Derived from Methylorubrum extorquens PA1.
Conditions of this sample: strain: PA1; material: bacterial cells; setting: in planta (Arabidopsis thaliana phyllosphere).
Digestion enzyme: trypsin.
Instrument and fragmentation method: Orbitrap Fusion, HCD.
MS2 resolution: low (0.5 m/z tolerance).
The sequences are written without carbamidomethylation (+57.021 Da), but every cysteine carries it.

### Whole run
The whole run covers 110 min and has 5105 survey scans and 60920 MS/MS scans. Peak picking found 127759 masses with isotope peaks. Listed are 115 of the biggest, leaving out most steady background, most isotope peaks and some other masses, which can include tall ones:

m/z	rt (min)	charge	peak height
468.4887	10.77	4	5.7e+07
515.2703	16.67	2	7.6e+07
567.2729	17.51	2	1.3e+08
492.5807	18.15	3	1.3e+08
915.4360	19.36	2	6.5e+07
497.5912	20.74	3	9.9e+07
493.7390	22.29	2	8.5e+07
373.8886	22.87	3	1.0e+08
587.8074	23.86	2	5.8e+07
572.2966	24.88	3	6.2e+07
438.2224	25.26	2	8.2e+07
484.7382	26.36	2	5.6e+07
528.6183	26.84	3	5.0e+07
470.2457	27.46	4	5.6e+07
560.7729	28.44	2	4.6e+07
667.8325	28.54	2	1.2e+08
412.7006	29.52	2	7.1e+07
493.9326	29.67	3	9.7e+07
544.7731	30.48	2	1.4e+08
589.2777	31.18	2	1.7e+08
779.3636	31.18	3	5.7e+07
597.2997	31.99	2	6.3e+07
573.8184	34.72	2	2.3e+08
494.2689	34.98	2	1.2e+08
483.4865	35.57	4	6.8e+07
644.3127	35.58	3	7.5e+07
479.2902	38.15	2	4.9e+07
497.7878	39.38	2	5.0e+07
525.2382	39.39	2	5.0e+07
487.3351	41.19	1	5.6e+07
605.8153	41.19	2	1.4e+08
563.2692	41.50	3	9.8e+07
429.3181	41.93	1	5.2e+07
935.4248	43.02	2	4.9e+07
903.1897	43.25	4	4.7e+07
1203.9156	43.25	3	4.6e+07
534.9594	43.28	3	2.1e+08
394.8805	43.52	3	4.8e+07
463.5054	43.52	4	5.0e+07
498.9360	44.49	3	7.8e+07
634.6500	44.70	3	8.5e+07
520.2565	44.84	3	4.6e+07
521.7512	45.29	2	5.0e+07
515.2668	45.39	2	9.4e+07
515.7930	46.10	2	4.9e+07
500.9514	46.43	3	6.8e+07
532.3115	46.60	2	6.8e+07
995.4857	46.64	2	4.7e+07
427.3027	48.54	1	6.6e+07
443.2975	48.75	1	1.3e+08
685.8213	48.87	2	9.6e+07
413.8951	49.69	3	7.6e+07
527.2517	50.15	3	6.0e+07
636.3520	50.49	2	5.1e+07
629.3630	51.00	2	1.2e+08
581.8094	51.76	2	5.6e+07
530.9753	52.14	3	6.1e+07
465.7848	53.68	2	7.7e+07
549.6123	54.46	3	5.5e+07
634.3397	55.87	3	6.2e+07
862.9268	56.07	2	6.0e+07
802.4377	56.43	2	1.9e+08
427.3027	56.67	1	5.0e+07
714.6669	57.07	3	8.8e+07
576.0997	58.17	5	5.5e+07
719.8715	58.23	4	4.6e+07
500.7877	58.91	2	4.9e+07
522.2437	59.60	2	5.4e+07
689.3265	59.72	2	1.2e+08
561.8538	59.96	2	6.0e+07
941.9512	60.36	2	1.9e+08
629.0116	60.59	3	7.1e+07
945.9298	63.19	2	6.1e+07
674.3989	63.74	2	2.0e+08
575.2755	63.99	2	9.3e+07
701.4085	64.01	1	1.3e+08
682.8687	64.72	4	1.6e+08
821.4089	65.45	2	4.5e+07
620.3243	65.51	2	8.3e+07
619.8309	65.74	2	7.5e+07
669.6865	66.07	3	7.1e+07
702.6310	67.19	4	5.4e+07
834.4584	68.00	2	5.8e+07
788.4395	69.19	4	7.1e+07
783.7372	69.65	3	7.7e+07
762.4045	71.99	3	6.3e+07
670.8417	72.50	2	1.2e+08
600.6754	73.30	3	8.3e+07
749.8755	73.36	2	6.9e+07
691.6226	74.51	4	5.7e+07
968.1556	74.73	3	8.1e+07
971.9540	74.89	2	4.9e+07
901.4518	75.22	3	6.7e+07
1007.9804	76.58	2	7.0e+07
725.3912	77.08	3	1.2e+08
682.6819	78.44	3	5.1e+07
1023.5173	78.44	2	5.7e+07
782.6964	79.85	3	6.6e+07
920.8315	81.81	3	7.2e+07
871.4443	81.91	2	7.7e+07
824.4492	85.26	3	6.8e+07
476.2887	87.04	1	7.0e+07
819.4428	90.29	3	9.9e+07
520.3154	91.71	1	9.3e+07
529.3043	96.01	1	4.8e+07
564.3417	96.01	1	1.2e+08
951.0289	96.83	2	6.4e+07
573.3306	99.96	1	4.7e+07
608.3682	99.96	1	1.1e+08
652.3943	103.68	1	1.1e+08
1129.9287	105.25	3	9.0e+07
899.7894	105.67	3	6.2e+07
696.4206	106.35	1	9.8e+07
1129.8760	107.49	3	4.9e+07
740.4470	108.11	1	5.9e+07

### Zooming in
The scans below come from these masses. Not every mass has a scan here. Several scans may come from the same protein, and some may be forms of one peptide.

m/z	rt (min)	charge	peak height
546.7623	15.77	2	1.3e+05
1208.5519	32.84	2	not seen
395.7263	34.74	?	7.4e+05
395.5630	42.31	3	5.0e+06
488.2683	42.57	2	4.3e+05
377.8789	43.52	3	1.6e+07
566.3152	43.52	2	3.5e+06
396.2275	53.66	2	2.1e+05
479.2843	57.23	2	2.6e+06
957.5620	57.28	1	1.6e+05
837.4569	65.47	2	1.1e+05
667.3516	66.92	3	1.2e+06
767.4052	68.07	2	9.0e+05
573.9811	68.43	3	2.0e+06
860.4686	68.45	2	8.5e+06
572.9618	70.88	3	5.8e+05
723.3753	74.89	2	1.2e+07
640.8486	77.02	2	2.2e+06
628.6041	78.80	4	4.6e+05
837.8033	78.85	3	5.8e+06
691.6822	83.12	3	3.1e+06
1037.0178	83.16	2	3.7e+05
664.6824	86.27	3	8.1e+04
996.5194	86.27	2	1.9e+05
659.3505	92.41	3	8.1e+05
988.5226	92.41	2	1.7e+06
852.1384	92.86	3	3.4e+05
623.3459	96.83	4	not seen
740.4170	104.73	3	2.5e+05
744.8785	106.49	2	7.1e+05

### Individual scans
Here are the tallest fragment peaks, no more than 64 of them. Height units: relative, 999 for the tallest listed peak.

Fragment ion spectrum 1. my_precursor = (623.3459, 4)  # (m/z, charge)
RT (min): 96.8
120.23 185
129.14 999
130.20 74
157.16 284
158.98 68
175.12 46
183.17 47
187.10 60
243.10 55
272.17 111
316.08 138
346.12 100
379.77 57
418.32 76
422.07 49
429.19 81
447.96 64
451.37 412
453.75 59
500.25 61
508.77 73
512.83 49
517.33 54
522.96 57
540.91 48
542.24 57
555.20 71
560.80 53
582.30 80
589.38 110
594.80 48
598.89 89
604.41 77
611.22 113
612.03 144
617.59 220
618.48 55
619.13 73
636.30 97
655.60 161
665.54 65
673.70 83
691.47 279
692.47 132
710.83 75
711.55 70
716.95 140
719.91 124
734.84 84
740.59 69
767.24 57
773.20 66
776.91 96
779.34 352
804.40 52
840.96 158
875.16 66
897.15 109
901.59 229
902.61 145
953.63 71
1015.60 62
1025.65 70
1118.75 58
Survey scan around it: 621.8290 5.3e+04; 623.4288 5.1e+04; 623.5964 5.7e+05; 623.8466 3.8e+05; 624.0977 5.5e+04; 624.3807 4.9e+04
Top candidate: GVDAEILLKLEFFNPISSVKDR
Confidence in the match: near certain, 99%
Protein: cysteine synthase (BK022_11395, A0A1S1P688, Methylorubrum extorquens)
Fragment assignments: imm(F) at 120.23 | a2 at 129.14 | b2 at 157.16 | y1 at 175.12 | b3 at 272.17 | y3 at 418.32 | y8^2 at 451.37 | y4 at 517.33 | y5 at 604.41 | y16^3 at 636.30 | y11^2 at 655.60 | y6 at 691.47 | y6 iso1 at 692.47 | y18^3 at 716.95 | y12^2 at 719.91 | y13^2 at 776.91 | y7 at 804.40 | y14^2 at 840.96 | y15^2 at 897.15 | y8 at 901.59 | y8 iso1 at 902.61 | y16^2 at 953.63 | y9 at 1015.60

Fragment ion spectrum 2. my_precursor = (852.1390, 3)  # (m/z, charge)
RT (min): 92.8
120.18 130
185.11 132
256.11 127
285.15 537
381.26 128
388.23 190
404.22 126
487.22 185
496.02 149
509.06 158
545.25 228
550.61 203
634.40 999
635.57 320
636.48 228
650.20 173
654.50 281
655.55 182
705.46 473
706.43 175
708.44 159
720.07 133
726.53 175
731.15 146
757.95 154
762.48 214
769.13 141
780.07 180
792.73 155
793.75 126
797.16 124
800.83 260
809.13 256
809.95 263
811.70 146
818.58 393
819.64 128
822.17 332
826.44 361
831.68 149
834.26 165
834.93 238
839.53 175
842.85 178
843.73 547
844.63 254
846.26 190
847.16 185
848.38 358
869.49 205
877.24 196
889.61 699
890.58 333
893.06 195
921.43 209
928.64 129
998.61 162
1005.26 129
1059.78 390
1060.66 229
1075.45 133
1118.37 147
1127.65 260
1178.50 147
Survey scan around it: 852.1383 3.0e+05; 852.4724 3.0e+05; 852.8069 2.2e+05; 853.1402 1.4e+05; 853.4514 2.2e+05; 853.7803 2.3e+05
Top candidate: (carb)-LKPGGTLVEPTSGNTGIALAFVAAAR
Confidence in the match: long shot, 35%
Protein: cysteine synthase (BK022_11395, A0A1S1P688, Methylorubrum extorquens), if the peptide is right
Fragment assignments: imm(F) at 120.18 | b2 at 285.15 | y4 at 388.23 | y5 at 487.22 | y6 at 634.40 | y6 iso1 at 635.57 | y7 at 705.46 | y7 iso1 at 706.43 | y17^2 at 809.13 | y8 at 818.58 | y8 iso1 at 819.64 | p-H2O^3 at 846.26 | y9 at 889.61 | y9 iso1 at 890.58 | y11 at 1059.78 | y11 iso1 at 1060.66

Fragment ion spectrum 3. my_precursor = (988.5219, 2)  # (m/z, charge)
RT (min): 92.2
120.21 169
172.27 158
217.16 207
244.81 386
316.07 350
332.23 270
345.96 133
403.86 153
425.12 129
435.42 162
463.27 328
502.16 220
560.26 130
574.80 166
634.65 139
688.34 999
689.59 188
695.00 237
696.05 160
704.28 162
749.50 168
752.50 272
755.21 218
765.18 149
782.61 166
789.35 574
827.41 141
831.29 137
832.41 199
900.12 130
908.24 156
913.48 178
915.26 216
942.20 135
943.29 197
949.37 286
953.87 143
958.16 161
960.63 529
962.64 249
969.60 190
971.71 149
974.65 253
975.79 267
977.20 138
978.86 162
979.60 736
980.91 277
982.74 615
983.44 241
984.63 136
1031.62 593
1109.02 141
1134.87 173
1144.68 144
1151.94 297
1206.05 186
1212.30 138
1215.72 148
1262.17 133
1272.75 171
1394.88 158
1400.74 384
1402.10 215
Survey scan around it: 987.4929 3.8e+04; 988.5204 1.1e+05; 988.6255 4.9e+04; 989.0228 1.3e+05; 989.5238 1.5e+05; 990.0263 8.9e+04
Top candidate: MLAFLGAQLELTPGAQGMK
Confidence in the match: near certain, 99%
Protein: cysteine synthase (BK022_11395, A0A1S1P688, Methylorubrum extorquens)
Fragment assignments: imm(F) at 120.21 | a2 at 217.16 | b3 at 316.07 | y4 or b4 at 463.27 | y7 at 688.34 | b7 at 704.28 | y8 at 789.35 | b8 at 832.41 | p-H2O^2 at 979.60 | y10 at 1031.62 | y11 at 1144.68 | y12 at 1272.75 | y14 at 1400.74

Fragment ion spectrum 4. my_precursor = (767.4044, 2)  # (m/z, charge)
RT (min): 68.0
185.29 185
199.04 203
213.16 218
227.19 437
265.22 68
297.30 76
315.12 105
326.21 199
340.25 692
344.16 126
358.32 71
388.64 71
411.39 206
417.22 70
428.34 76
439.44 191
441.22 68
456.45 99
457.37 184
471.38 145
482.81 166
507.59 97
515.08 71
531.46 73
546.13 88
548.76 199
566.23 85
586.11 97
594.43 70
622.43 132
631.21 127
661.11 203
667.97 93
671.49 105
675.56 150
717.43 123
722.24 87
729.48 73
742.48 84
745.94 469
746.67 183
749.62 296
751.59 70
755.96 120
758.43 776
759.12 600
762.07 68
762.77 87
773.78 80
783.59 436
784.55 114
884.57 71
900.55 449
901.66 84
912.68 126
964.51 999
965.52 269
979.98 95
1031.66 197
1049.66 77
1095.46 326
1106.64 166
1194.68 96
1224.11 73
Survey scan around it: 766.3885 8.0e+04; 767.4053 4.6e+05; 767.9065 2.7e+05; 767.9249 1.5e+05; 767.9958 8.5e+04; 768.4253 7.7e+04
Top candidate: LILVMPETM(ox)SVER
Confidence in the match: very likely, 85%
Protein: cysteine synthase (BK022_11395, A0A1S1P688, Methylorubrum extorquens)
Fragment assignments: a2 at 199.04 | b2 at 227.19 | b3 at 340.25 | a4 at 411.39 | b4 at 439.44 | y8^2 at 482.81 | p-H2O^2 at 758.43 | y8 at 964.51 | y8 iso1 at 965.52 | y9 at 1095.46 | y10 at 1194.68

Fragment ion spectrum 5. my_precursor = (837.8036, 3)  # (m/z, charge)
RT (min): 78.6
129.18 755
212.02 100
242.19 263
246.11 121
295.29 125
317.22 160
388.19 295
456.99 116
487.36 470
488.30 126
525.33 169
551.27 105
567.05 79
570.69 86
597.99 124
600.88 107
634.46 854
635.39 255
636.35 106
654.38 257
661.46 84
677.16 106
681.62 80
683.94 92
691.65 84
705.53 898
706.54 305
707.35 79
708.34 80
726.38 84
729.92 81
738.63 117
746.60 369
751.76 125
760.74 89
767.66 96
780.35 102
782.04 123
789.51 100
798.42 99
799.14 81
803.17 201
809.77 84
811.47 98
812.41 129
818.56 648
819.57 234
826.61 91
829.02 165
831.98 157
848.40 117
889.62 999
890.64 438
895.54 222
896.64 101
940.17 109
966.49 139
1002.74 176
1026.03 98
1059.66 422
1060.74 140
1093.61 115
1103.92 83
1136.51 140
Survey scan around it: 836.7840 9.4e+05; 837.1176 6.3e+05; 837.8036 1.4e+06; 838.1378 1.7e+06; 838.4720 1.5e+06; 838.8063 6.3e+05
Top candidate: LKPGGTLVEPTSGNTGIALAFVAAAR
Confidence in the match: near certain, 98%
Protein: cysteine synthase (BK022_11395, A0A1S1P688, Methylorubrum extorquens)
Fragment assignments: b2 at 242.19 | y2 at 246.11 | y3 at 317.22 | y4 at 388.19 | y5 at 487.36 | y5 iso1 at 488.30 | y6 at 634.46 | y6 iso1 at 635.39 | y7 at 705.53 | y7 iso1 at 706.54 | b16-H2O^2 at 746.60 | y16^2 at 760.74 | b17-H2O^2 at 803.17 | y8 at 818.56 | y8 iso1 at 819.57 | p-H2O^3 at 831.98 | y9 at 889.62 | y9 iso1 at 890.64 | b9 at 895.54 | b9 iso1 at 896.64 | y10 at 1002.74 | y11 at 1059.66 | y11 iso1 at 1060.74 | b11 at 1093.61

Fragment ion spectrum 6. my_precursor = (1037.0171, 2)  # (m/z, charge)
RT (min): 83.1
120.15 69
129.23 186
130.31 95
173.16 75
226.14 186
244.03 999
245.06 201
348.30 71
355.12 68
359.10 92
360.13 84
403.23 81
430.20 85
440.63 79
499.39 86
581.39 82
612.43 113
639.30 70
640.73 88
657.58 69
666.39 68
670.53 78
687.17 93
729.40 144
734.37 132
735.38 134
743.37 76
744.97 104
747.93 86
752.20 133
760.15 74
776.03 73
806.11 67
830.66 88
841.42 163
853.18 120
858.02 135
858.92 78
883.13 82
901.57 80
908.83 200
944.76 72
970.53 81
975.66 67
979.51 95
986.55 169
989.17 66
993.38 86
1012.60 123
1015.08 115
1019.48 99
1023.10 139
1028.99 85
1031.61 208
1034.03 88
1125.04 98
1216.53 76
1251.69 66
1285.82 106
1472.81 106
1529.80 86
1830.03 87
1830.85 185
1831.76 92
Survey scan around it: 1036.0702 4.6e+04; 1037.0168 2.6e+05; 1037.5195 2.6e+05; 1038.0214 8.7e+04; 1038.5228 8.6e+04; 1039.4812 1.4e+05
Top candidate: SGLTWDEANLKEWLADPK
Confidence in the match: very likely, 90%
Protein: C-type cytochrome (cycA, A0A1S1P5L5, Methylorubrum extorquens)
Fragment assignments: y2-H2O at 226.14 | y2 at 244.03 | y3 or b4 at 359.10 | y4 at 430.20 | y6 at 729.40 | y7-NH3 at 841.42 | y14^2 or b15^2 at 858.02 | y15^2 at 908.83 | y8 at 986.55 | y17^2 at 993.38 | b16 at 1830.03

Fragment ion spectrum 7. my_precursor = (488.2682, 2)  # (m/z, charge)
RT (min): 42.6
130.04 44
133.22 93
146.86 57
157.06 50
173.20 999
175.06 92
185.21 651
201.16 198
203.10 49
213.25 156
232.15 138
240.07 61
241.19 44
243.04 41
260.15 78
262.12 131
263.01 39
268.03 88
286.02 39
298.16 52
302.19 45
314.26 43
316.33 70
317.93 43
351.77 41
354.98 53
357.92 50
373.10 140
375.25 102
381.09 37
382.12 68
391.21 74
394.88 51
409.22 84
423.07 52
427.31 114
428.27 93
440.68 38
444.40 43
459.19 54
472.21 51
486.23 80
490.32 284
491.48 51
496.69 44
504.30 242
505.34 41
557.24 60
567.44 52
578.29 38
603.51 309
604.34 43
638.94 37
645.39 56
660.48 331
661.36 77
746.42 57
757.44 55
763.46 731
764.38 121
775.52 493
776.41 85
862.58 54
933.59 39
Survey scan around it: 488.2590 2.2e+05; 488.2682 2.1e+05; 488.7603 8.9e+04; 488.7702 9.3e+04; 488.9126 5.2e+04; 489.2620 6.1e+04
Top candidate: LVCVELSR
Confidence in the match: near certain, 99%
Protein: Sugar phosphate isomerase/epimerase (KEC54_15115, A0AAX3WA49, Methylorubrum extorquens)
Fragment assignments: y1-H2O at 157.06 | y1 at 175.06 | a2 at 185.21 | b2 at 213.25 | y2 at 262.12 | b3 at 373.10 | y3 at 375.25 | b4 at 472.21 | y4-H2O at 486.23 | y4 at 504.30 | y4 iso1 at 505.34 | y5 at 603.51 | y5 iso1 at 604.34 | y6-NH3 at 746.42 | y6 at 763.46 | y6 iso1 at 764.38 | y7 at 862.58

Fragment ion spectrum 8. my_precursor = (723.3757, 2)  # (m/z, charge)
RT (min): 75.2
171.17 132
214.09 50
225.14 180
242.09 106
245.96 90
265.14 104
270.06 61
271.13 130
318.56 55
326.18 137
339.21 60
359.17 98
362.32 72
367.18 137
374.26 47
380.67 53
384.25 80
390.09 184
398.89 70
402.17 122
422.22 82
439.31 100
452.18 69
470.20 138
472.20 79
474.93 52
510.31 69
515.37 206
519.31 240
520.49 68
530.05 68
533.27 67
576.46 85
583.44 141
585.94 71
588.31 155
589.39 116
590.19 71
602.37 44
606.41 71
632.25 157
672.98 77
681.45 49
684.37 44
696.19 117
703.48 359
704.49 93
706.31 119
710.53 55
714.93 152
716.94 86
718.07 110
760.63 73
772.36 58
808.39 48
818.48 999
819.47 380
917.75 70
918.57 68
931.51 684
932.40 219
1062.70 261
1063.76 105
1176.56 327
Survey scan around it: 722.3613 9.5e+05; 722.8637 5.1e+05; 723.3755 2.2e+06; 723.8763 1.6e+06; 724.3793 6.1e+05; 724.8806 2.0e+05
Top candidate: IGVNMIDALEASGR
Confidence in the match: near certain, 99%
Protein: cysteine synthase (BK022_11395, A0A1S1P688, Methylorubrum extorquens)
Fragment assignments: b2 at 171.17 | y2-H2O at 214.09 | a3 at 242.09 | b3 at 270.06 | b4-NH3 at 367.18 | b4 at 384.25 | y4 at 390.09 | b5 at 515.37 | y5 at 519.31 | y5 iso1 at 520.49 | y6 at 632.25 | y7 at 703.48 | y7 iso1 at 704.49 | y8 at 818.48 | y8 iso1 at 819.47 | y9 at 931.51 | y9 iso1 at 932.40 | y10 at 1062.70 | y10 iso1 at 1063.76 | y11 at 1176.56

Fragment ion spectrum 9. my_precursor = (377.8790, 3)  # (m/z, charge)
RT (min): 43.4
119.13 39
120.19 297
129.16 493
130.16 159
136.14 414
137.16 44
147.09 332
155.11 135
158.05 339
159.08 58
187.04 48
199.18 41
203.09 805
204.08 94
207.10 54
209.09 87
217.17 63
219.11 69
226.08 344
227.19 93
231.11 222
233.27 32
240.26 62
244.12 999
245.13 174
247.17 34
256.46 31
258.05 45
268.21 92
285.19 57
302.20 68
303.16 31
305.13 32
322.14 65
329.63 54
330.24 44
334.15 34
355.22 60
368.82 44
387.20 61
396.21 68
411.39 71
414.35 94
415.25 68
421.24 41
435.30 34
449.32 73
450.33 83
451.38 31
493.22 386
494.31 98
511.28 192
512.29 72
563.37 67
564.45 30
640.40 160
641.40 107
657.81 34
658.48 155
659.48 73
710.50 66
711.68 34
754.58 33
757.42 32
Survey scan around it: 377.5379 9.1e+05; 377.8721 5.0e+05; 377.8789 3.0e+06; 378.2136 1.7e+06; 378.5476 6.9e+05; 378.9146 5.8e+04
Top candidate: MVFPGIKDPK
Confidence in the match: very likely, 95%
Protein: C-type cytochrome (cycA, A0A1S1P5L5, Methylorubrum extorquens)
Fragment assignments: imm(F) at 120.19 | y1-H2O at 129.16 | y1 at 147.09 | a2 at 203.09 | y2-H2O at 226.08 | b2 at 231.11 | y2 at 244.12 | b9^2 at 493.22 | y6-NH3 at 640.40 | y7 at 754.58

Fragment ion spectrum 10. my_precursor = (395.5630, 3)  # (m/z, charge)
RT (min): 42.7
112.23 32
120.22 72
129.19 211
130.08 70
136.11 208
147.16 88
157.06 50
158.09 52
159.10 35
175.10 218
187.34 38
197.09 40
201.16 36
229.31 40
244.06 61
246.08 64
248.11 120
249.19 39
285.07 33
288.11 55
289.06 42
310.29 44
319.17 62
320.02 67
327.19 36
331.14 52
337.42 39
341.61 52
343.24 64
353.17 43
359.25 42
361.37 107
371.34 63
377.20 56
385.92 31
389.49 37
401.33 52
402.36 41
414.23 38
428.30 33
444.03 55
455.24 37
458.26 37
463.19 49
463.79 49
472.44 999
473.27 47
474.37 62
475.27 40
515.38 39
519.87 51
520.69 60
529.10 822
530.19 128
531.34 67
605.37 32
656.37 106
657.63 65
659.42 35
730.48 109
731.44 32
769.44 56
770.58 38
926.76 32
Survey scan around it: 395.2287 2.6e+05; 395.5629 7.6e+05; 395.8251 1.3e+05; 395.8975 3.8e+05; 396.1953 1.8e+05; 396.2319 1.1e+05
Top candidate: GAIGRAEELLR
Confidence in the match: near certain, 99%
Protein: cysteine synthase (BK022_11395, A0A1S1P688, Methylorubrum extorquens)
Fragment assignments: b2 at 129.19 | y1 at 175.10 | y2 at 288.11 | y3 at 401.33 | b5 at 455.24 | y8^2 at 472.44 | y9^2 at 529.10 | y5 at 659.42 | y6 at 730.48 | y6 iso1 at 731.44

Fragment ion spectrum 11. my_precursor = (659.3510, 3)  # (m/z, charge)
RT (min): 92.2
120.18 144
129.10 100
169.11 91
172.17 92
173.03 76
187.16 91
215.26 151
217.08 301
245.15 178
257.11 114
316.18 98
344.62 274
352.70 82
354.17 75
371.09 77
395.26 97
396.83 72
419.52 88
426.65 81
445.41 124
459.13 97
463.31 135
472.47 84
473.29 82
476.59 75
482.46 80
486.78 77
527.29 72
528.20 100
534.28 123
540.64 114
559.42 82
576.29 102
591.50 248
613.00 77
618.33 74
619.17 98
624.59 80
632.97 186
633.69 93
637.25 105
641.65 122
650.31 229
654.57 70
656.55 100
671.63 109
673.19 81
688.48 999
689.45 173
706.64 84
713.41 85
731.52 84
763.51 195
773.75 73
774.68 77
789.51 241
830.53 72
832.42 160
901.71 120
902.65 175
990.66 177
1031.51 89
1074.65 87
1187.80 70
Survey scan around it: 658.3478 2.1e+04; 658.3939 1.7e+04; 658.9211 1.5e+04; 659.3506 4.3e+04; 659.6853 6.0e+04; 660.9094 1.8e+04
Same neutral mass as scan 3, in a different charge state and at about the same time. Shared peaks include scan 3's b3, b8, y7, y8 and y10.
Top candidate: MLAFLGAQLELTPGAQGMK
Confidence in the match: near certain, 99%
Protein: cysteine synthase (BK022_11395, A0A1S1P688, Methylorubrum extorquens)
Fragment assignments: imm(F) at 120.18 | y1-H2O at 129.10 | a2 at 217.08 | b2 at 245.15 | b3 at 316.18 | y8^2 at 395.26 | b4-H2O or y4-H2O at 445.41 | y4 or b4 at 463.31 | y5 at 534.28 | b5 at 576.29 | y6 at 591.50 | y12^2 at 637.25 | y7 at 688.48 | y7 iso1 at 689.45 | y8 at 789.51 | b8 at 832.42 | y9 at 902.65 | y10 at 1031.51 | b10 at 1074.65 | b11 at 1187.80

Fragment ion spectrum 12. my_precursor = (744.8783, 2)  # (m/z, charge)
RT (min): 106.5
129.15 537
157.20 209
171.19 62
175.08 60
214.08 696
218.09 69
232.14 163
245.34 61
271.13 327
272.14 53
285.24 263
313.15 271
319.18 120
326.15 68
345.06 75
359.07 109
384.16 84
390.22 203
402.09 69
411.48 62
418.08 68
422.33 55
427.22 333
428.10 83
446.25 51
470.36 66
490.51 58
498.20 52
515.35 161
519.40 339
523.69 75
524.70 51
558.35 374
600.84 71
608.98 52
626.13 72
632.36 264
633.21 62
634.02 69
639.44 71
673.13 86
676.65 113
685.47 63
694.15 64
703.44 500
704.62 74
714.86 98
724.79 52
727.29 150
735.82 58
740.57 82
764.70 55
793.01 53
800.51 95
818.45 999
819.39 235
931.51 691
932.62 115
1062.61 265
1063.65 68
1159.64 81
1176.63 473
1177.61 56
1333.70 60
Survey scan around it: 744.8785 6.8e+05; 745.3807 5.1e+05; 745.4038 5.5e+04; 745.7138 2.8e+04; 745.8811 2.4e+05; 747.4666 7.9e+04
Against scan 8, this peptide measures about 43.01 Da heavier. The peaks in common include that scan's y4, y5, y6, y7, y8, y9, y10 and y11. Shifted by that mass: scan 8's b2 to 214.08, b3 to 313.15, b4 to 427.22, b5 to 558.35.
Top candidate: (carb)-IGVNMIDALEASGR
Confidence in the match: very likely, 90%
Protein: cysteine synthase (BK022_11395, A0A1S1P688, Methylorubrum extorquens)
Fragment assignments: a1 at 129.15 | b1 at 157.20 | y1 at 175.08 | b2 at 214.08 | y2 at 232.14 | a3 at 285.24 | b3 at 313.15 | y3 at 319.18 | y4 at 390.22 | b4 at 427.22 | b4 iso1 at 428.10 | y5 at 519.40 | b5 at 558.35 | y6 at 632.36 | y6 iso1 at 633.21 | y7-H2O at 685.47 | y7 at 703.44 | y7 iso1 at 704.62 | p-H2O^2 at 735.82 | y8-H2O at 800.51 | y8 at 818.45 | y8 iso1 at 819.39 | y9 at 931.51 | y9 iso1 at 932.62 | y10 at 1062.61 | y10 iso1 at 1063.65 | y11-NH3 at 1159.64 | y11 at 1176.63 | y11 iso1 at 1177.61

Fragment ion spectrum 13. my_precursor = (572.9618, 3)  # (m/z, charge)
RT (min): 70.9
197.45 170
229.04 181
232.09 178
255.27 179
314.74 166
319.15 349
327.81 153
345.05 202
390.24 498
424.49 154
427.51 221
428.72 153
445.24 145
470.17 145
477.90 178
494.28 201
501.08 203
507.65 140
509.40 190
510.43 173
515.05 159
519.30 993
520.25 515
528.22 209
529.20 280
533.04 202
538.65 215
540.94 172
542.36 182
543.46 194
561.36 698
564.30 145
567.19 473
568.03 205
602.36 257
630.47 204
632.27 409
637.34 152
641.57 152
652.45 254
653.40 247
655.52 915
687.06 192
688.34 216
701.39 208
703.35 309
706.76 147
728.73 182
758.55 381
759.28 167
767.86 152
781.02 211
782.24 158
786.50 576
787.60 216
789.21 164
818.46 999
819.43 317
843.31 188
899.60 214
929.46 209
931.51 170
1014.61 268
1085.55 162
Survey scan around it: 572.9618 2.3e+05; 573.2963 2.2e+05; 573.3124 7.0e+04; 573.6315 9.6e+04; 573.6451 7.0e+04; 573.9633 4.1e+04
Relative to scan 8, this peptide measures about 271.13 Da heavier. Recurring here: that scan's y4, y5, y6, y7, y8 and y9. Shifted by that mass: scan 8's b5 to 786.50 (b7 here).
Top candidate: DRIGVNMIDALEASGR
Confidence in the match: near certain, 99%
Protein: cysteine synthase (BK022_11395, A0A1S1P688, Methylorubrum extorquens)
Fragment assignments: y2 at 232.09 | y3 at 319.15 | y4 at 390.24 | y5 at 519.30 | b10^2 at 543.46 | p-H2O^3 at 567.19 | y6 at 632.27 | b6-H2O at 637.34 | b6 or b12-H2O^2 at 655.52 | y7 at 703.35 | b7 at 786.50 | b7 iso1 at 787.60 | y8 at 818.46 | y8 iso1 at 819.43 | b8 at 899.60 | y9 at 931.51 | b9 at 1014.61 | b10 at 1085.55

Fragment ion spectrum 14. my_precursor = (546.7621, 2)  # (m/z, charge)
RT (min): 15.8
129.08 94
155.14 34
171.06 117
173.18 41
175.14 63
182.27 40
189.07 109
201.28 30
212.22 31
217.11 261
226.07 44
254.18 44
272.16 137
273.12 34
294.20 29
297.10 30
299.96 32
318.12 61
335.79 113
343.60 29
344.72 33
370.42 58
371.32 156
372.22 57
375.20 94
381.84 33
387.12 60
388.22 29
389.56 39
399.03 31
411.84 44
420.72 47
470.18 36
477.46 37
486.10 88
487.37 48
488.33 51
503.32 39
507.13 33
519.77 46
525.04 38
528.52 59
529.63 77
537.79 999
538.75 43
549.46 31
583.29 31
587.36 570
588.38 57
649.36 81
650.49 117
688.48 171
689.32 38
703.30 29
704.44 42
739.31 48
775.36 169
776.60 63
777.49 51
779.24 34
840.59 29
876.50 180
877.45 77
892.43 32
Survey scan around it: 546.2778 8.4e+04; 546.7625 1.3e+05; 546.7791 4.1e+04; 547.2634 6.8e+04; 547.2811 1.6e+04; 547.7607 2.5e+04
Top candidate: TDTSTPDTVR
Confidence in the match: near certain, 99%
Protein: cysteine synthase (BK022_11395, A0A1S1P688, Methylorubrum extorquens)
Fragment assignments: y1 at 175.14 | a2 at 189.07 | b2 at 217.11 | y5^2 at 294.20 | b3 at 318.12 | y6-H2O^2 at 335.79 | y6^2 at 344.72 | y3 at 375.20 | b4-H2O at 387.12 | p-H2O^2 at 537.79 | y5 at 587.36 | y5 iso1 at 588.38 | y6 at 688.48 | y6 iso1 at 689.32 | y7 at 775.36 | y8 at 876.50 | y8 iso1 at 877.45

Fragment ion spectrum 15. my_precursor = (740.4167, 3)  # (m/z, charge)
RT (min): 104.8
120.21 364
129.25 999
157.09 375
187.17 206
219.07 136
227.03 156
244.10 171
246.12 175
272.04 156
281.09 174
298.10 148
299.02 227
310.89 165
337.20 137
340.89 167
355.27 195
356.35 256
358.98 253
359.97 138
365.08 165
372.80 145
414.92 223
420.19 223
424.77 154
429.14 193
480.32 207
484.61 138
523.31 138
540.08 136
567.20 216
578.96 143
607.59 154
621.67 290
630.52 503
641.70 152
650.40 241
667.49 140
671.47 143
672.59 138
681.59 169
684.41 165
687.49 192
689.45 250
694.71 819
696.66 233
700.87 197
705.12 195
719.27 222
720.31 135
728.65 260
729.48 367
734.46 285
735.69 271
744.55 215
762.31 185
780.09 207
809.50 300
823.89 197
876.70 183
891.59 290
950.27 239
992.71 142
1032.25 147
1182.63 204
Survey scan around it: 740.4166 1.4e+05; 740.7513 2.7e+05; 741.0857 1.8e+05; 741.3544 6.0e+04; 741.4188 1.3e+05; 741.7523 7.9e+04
Compared with scan 1, the neutral mass is about 271.13 Da lighter. Shared peaks include scan 1's b2 and b3. Shifted by that mass, divided by the ion's charge: scan 1's y4 to 246.12 (y2 here), y6 to 420.19 (y4 here), y8 to 630.52 (y6 here), y9 to 744.55 (y7 here), y14^2 to 705.12 (y12^2 here).
Top candidate: GVDAEILLKLEFFNPISSVK
Confidence in the match: very likely, 90%
Protein: cysteine synthase (BK022_11395, A0A1S1P688, Methylorubrum extorquens)
Fragment assignments: imm(F) at 120.21 | a2 or y1-H2O at 129.25 | b2 at 157.09 | y2 at 246.12 | b3 at 272.04 | y7^2 at 372.80 | y4 at 420.19 | y6 at 630.52 | y17^3 at 650.40 | y12^2 at 705.12 | b13-H2O^2 at 729.48 | y7 at 744.55 | y8 at 891.59 | y18^2 at 1032.25

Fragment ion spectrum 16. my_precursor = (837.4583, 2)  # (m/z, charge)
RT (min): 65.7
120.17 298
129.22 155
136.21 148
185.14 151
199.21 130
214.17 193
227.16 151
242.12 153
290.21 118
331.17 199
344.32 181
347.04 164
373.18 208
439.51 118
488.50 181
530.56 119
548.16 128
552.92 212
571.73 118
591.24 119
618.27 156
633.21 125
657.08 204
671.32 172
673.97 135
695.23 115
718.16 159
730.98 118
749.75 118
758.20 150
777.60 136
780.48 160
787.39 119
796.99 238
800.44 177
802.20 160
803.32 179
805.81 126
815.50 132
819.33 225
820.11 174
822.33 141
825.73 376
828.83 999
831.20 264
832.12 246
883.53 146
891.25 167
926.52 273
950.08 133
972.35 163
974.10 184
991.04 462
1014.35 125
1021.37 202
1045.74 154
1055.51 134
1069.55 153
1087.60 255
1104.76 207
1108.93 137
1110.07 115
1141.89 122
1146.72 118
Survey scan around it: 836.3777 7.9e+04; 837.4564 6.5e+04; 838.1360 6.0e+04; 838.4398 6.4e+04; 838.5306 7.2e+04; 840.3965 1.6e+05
Against scan 4, the neutral mass is about 140.11 Da heavier. Shared peaks include that scan's b2 and b4. Shifted by that mass, divided by the ion's charge: scan 4's y8^2 to 552.92 (y9^2 here).
Top candidate: LILVMPETMSVERR
Confidence in the match: very likely, 90%
Protein: cysteine synthase (BK022_11395, A0A1S1P688, Methylorubrum extorquens)
Fragment assignments: a2 at 199.21 | b2 at 227.16 | y2 at 331.17 | b4 at 439.51 | y9^2 at 552.92 | y10^2 at 618.27 | y6 at 777.60 | p-H2O^2 at 828.83 | y9-NH3 or a10 at 1087.60

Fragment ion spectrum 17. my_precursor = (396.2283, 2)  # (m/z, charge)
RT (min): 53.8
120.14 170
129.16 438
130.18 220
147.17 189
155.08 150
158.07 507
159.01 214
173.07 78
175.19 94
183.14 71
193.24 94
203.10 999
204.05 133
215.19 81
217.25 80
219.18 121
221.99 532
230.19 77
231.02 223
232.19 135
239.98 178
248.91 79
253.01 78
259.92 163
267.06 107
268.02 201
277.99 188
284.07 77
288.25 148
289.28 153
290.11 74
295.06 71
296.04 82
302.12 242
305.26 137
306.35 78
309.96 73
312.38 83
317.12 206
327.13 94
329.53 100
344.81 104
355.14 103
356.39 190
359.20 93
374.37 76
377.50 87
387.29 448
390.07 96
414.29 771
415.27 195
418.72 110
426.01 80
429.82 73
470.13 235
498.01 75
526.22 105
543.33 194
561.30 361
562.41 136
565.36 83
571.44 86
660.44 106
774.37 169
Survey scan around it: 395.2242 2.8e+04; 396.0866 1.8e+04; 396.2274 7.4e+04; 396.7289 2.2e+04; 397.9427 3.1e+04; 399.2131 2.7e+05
Against scan 9, the neutral mass is about 340.17 Da lighter. The peaks in common include that scan's b2 and y1. Moved by the same mass: scan 9's y7 to 414.29 (y4 here).
Top candidate: MVFPGIK
Confidence in the match: near certain, 99%
Protein: C-type cytochrome (cycA, A0A1S1P5L5, Methylorubrum extorquens)
Fragment assignments: imm(F) at 120.14 | y1-H2O at 129.16 | y1 at 147.17 | a2 at 203.10 | b2 at 231.02 | y3 at 317.12 | p-H2O^2 at 387.29 | y4 at 414.29 | y4 iso1 at 415.27 | y5 at 561.30 | y5 iso1 at 562.41 | y6 at 660.44

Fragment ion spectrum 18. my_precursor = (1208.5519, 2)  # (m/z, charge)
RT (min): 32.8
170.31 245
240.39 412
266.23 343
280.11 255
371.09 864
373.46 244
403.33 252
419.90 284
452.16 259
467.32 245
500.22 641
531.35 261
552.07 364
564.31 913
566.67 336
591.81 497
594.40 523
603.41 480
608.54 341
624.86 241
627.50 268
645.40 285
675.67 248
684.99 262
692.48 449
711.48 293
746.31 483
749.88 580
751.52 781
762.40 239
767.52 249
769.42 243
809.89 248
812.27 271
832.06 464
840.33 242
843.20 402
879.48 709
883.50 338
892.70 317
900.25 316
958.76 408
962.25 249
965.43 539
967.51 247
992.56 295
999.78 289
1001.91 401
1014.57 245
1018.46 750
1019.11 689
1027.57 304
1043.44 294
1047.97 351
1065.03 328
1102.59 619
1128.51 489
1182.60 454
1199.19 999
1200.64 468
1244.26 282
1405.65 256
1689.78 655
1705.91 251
Top candidate: unknown

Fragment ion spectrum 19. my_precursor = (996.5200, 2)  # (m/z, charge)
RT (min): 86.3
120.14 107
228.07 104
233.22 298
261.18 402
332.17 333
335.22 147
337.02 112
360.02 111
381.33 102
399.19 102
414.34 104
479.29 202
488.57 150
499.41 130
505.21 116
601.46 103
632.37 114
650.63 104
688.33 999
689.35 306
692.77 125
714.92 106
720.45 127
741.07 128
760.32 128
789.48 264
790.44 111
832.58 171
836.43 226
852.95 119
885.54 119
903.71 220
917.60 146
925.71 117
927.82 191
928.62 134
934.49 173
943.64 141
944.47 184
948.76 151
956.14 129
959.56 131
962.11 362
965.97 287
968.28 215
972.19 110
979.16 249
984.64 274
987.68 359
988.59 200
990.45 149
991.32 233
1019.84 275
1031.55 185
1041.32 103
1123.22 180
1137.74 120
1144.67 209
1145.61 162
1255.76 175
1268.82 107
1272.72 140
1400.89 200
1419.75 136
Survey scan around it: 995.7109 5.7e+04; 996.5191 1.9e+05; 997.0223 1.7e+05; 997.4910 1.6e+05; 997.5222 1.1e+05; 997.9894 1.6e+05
Compared with scan 11, the neutral mass is about 15.99 Da heavier. Recurring here: scan 11's y7, y8 and y10. Moved by the same mass: that scan's b2 to 261.18, b3 to 332.17.
Top candidate: M(ox)LAFLGAQLELTPGAQGMK
Confidence in the match: near certain, 99%
Protein: cysteine synthase (BK022_11395, A0A1S1P688, Methylorubrum extorquens)
Fragment assignments: a2 at 233.22 | b2 at 261.18 | b3 at 332.17 | y3 at 335.22 | b4 at 479.29 | y7 at 688.33 | y7 iso1 at 689.35 | b7 at 720.45 | y8 at 789.48 | y8 iso1 at 790.44 | y9-NH3 at 885.54 | b9-H2O at 943.64 | b9-NH3 at 944.47 | p-H2O^2 at 987.68 | y10 at 1031.55 | y11 at 1144.67 | y11 iso1 at 1145.61 | y12 at 1272.72 | y14 at 1400.89

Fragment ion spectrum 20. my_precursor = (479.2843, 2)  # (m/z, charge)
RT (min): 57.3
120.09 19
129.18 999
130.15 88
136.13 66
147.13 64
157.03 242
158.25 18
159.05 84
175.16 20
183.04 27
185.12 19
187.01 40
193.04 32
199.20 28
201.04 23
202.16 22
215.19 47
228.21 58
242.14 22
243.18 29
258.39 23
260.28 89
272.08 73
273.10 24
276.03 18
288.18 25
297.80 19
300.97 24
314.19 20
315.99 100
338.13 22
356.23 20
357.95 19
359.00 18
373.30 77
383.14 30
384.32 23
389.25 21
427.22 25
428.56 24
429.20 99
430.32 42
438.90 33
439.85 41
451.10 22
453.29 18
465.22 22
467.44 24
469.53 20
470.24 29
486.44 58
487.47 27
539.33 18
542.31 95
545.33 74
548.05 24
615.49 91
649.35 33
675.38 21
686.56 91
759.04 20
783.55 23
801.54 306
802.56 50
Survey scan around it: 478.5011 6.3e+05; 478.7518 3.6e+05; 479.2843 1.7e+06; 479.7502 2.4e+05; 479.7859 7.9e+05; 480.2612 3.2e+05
Top candidate: GVDAEILLK
Confidence in the match: near certain, 99%
Protein: cysteine synthase (BK022_11395, A0A1S1P688, Methylorubrum extorquens)
Fragment assignments: a2 at 129.18 | y1 at 147.13 | b2 at 157.03 | y2 at 260.28 | y3 at 373.30 | y4 at 486.44 | y5 at 615.49 | y6 at 686.56 | y7 at 801.54 | y7 iso1 at 802.56

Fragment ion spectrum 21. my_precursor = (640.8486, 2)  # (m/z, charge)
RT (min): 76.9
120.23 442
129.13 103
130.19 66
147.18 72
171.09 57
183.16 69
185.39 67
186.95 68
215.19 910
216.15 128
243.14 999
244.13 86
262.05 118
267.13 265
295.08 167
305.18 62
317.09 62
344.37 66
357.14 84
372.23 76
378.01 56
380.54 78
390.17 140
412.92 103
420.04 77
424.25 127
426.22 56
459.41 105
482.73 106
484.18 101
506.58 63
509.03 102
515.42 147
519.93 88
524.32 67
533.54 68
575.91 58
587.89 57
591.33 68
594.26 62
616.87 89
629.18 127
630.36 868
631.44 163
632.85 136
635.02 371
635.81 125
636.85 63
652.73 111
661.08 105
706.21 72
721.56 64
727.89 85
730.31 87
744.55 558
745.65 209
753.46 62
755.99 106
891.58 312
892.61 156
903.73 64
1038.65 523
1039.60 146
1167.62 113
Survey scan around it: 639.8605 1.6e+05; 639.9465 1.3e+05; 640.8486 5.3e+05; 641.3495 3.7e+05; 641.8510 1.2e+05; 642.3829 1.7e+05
Against scan 15, this peptide measures about 938.55 Da lighter. The peaks in common include that scan's y6, y7 and y8.
Top candidate: LEFFNPISSVK
Confidence in the match: near certain, 99%
Protein: cysteine synthase (BK022_11395, A0A1S1P688, Methylorubrum extorquens)
Fragment assignments: imm(F) at 120.23 | y1-H2O at 129.13 | y1 at 147.18 | a2 at 215.19 | b2 at 243.14 | y5^2 at 267.13 | b3-H2O at 372.23 | b3 at 390.17 | y5-H2O at 515.42 | y9^2 at 519.93 | y6 at 630.36 | y6 iso1 at 631.44 | b6-H2O at 730.31 | y7 at 744.55 | y7 iso1 at 745.65 | y8 at 891.58 | y8 iso1 at 892.61 | y9 at 1038.65 | y9 iso1 at 1039.60 | y10 at 1167.62

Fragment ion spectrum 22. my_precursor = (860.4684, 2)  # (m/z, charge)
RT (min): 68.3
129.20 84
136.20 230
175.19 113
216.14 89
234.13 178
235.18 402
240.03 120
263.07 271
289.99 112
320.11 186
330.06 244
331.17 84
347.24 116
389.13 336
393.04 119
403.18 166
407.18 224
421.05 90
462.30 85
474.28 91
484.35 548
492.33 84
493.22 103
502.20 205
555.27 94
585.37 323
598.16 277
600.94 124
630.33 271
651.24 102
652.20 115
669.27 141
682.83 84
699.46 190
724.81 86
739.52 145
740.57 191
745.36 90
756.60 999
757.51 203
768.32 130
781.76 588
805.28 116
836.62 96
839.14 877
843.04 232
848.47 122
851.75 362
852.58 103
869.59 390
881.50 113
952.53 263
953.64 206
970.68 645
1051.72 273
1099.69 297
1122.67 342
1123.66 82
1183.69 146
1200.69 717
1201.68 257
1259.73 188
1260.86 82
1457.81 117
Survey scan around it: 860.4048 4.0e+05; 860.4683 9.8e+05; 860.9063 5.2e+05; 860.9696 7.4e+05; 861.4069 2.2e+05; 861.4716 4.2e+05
Top candidate: VYGSITETIGNTPLVR
Confidence in the match: near certain, 99%
Protein: cysteine synthase (BK022_11395, A0A1S1P688, Methylorubrum extorquens)
Fragment assignments: imm(Y) at 136.20 | y1 at 175.19 | a2 at 235.18 | b2 at 263.07 | b3 at 320.11 | b4-H2O at 389.13 | b4 at 407.18 | y4 at 484.35 | a5 at 492.33 | y5 at 585.37 | y11^2 at 600.94 | y6 at 699.46 | y7-NH3 at 739.52 | y7 at 756.60 | y7 iso1 at 757.51 | p-H2O^2 at 851.75 | y8 at 869.59 | y9 at 970.68 | y10 at 1099.69 | y11-NH3 at 1183.69 | y11 at 1200.69 | y11 iso1 at 1201.68 | y14 at 1457.81

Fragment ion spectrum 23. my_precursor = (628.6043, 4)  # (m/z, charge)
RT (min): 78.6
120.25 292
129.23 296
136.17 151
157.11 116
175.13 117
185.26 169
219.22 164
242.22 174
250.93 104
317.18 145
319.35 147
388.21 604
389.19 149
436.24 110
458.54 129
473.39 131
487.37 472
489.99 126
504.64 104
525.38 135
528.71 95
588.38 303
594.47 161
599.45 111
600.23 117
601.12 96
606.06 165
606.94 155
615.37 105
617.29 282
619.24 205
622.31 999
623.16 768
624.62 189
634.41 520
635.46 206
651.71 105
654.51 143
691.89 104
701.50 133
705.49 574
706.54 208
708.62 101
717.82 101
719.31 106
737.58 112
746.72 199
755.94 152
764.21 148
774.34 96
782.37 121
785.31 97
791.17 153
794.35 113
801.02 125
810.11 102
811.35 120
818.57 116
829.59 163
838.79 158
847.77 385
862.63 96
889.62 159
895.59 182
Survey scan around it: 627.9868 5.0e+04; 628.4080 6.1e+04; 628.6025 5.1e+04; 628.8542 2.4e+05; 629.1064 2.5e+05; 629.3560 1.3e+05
Same neutral mass as scan 5, at another charge and at about the same time. Shared peaks include scan 5's b9, y3, y4, y5, y6, y7, y8 and y9.
Top candidate: LKPGGTLVEPTSGNTGIALAFVAAAR
Confidence in the match: very likely, 90%
Protein: cysteine synthase (BK022_11395, A0A1S1P688, Methylorubrum extorquens)
Fragment assignments: imm(F) at 120.25 | y1 at 175.13 | b2 at 242.22 | y3 at 317.18 | y4 at 388.21 | y4 iso1 at 389.19 | y5 at 487.37 | y6 at 634.41 | y6 iso1 at 635.46 | y7 at 705.49 | y7 iso1 at 706.54 | y8 at 818.57 | b18^2 at 847.77 | y9 at 889.62 | b9 at 895.59

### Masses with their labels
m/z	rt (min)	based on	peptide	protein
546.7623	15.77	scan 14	TDTSTPDTVR	cysteine synthase (A0A1S1P688)
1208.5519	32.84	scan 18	not assigned	-
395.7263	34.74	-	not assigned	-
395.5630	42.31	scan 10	GAIGRAEELLR	cysteine synthase (A0A1S1P688)
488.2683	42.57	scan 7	LVCVELSR	Sugar phosphate isomerase/epimerase (A0AAX3WA49)
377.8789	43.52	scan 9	MVFPGIKDPK	cycA
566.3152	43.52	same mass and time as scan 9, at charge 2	MVFPGIKDPK	cycA
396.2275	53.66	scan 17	MVFPGIK	cycA
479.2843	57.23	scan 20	GVDAEILLK	cysteine synthase (A0A1S1P688)
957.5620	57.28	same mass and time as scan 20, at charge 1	GVDAEILLK	cysteine synthase (A0A1S1P688)
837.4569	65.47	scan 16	LILVMPETMSVERR	cysteine synthase (A0A1S1P688)
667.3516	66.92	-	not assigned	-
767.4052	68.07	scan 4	LILVMPETM(ox)SVER	cysteine synthase (A0A1S1P688)
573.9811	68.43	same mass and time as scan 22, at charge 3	VYGSITETIGNTPLVR	cysteine synthase (A0A1S1P688)
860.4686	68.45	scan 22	VYGSITETIGNTPLVR	cysteine synthase (A0A1S1P688)
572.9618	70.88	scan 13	DRIGVNMIDALEASGR	cysteine synthase (A0A1S1P688)
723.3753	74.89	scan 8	IGVNMIDALEASGR	cysteine synthase (A0A1S1P688)
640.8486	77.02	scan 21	LEFFNPISSVK	cysteine synthase (A0A1S1P688)
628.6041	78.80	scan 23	LKPGGTLVEPTSGNTGIALAFVAAAR	cysteine synthase (A0A1S1P688)
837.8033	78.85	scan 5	LKPGGTLVEPTSGNTGIALAFVAAAR	cysteine synthase (A0A1S1P688)
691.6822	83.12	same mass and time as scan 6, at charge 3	SGLTWDEANLKEWLADPK	cycA
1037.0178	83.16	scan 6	SGLTWDEANLKEWLADPK	cycA
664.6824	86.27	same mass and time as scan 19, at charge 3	M(ox)LAFLGAQLELTPGAQGMK	cysteine synthase (A0A1S1P688)
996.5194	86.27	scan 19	M(ox)LAFLGAQLELTPGAQGMK	cysteine synthase (A0A1S1P688)
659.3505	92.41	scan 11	MLAFLGAQLELTPGAQGMK	cysteine synthase (A0A1S1P688)
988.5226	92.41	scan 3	MLAFLGAQLELTPGAQGMK	cysteine synthase (A0A1S1P688)
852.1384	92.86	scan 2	(carb)-LKPGGTLVEPTSGNTGIALAFVAAAR (only a guess)	cysteine synthase (A0A1S1P688), if the peptide is right
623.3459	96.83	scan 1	GVDAEILLKLEFFNPISSVKDR	cysteine synthase (A0A1S1P688)
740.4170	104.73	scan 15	GVDAEILLKLEFFNPISSVK	cysteine synthase (A0A1S1P688)
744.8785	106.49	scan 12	(carb)-IGVNMIDALEASGR	cysteine synthase (A0A1S1P688)

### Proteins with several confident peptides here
- Scans 1, 3, 4, 5, 8, 10, 11, 12, 13, 14, 15, 16, 19, 20, 21, 22 and 23: 13 peptides of cysteine synthase (BK022_11395, A0A1S1P688, Methylorubrum extorquens). These scans cover residues 2-11, 18-33, 42-103, 107-120 and 122-151 of its 326 residues. Scan 2 may belong here too.
- Scans 6, 9 and 17: 3 peptides of C-type cytochrome (cycA, A0A1S1P5L5, Methylorubrum extorquens). These scans cover residues 73-90 and 98-107 of its 120 residues.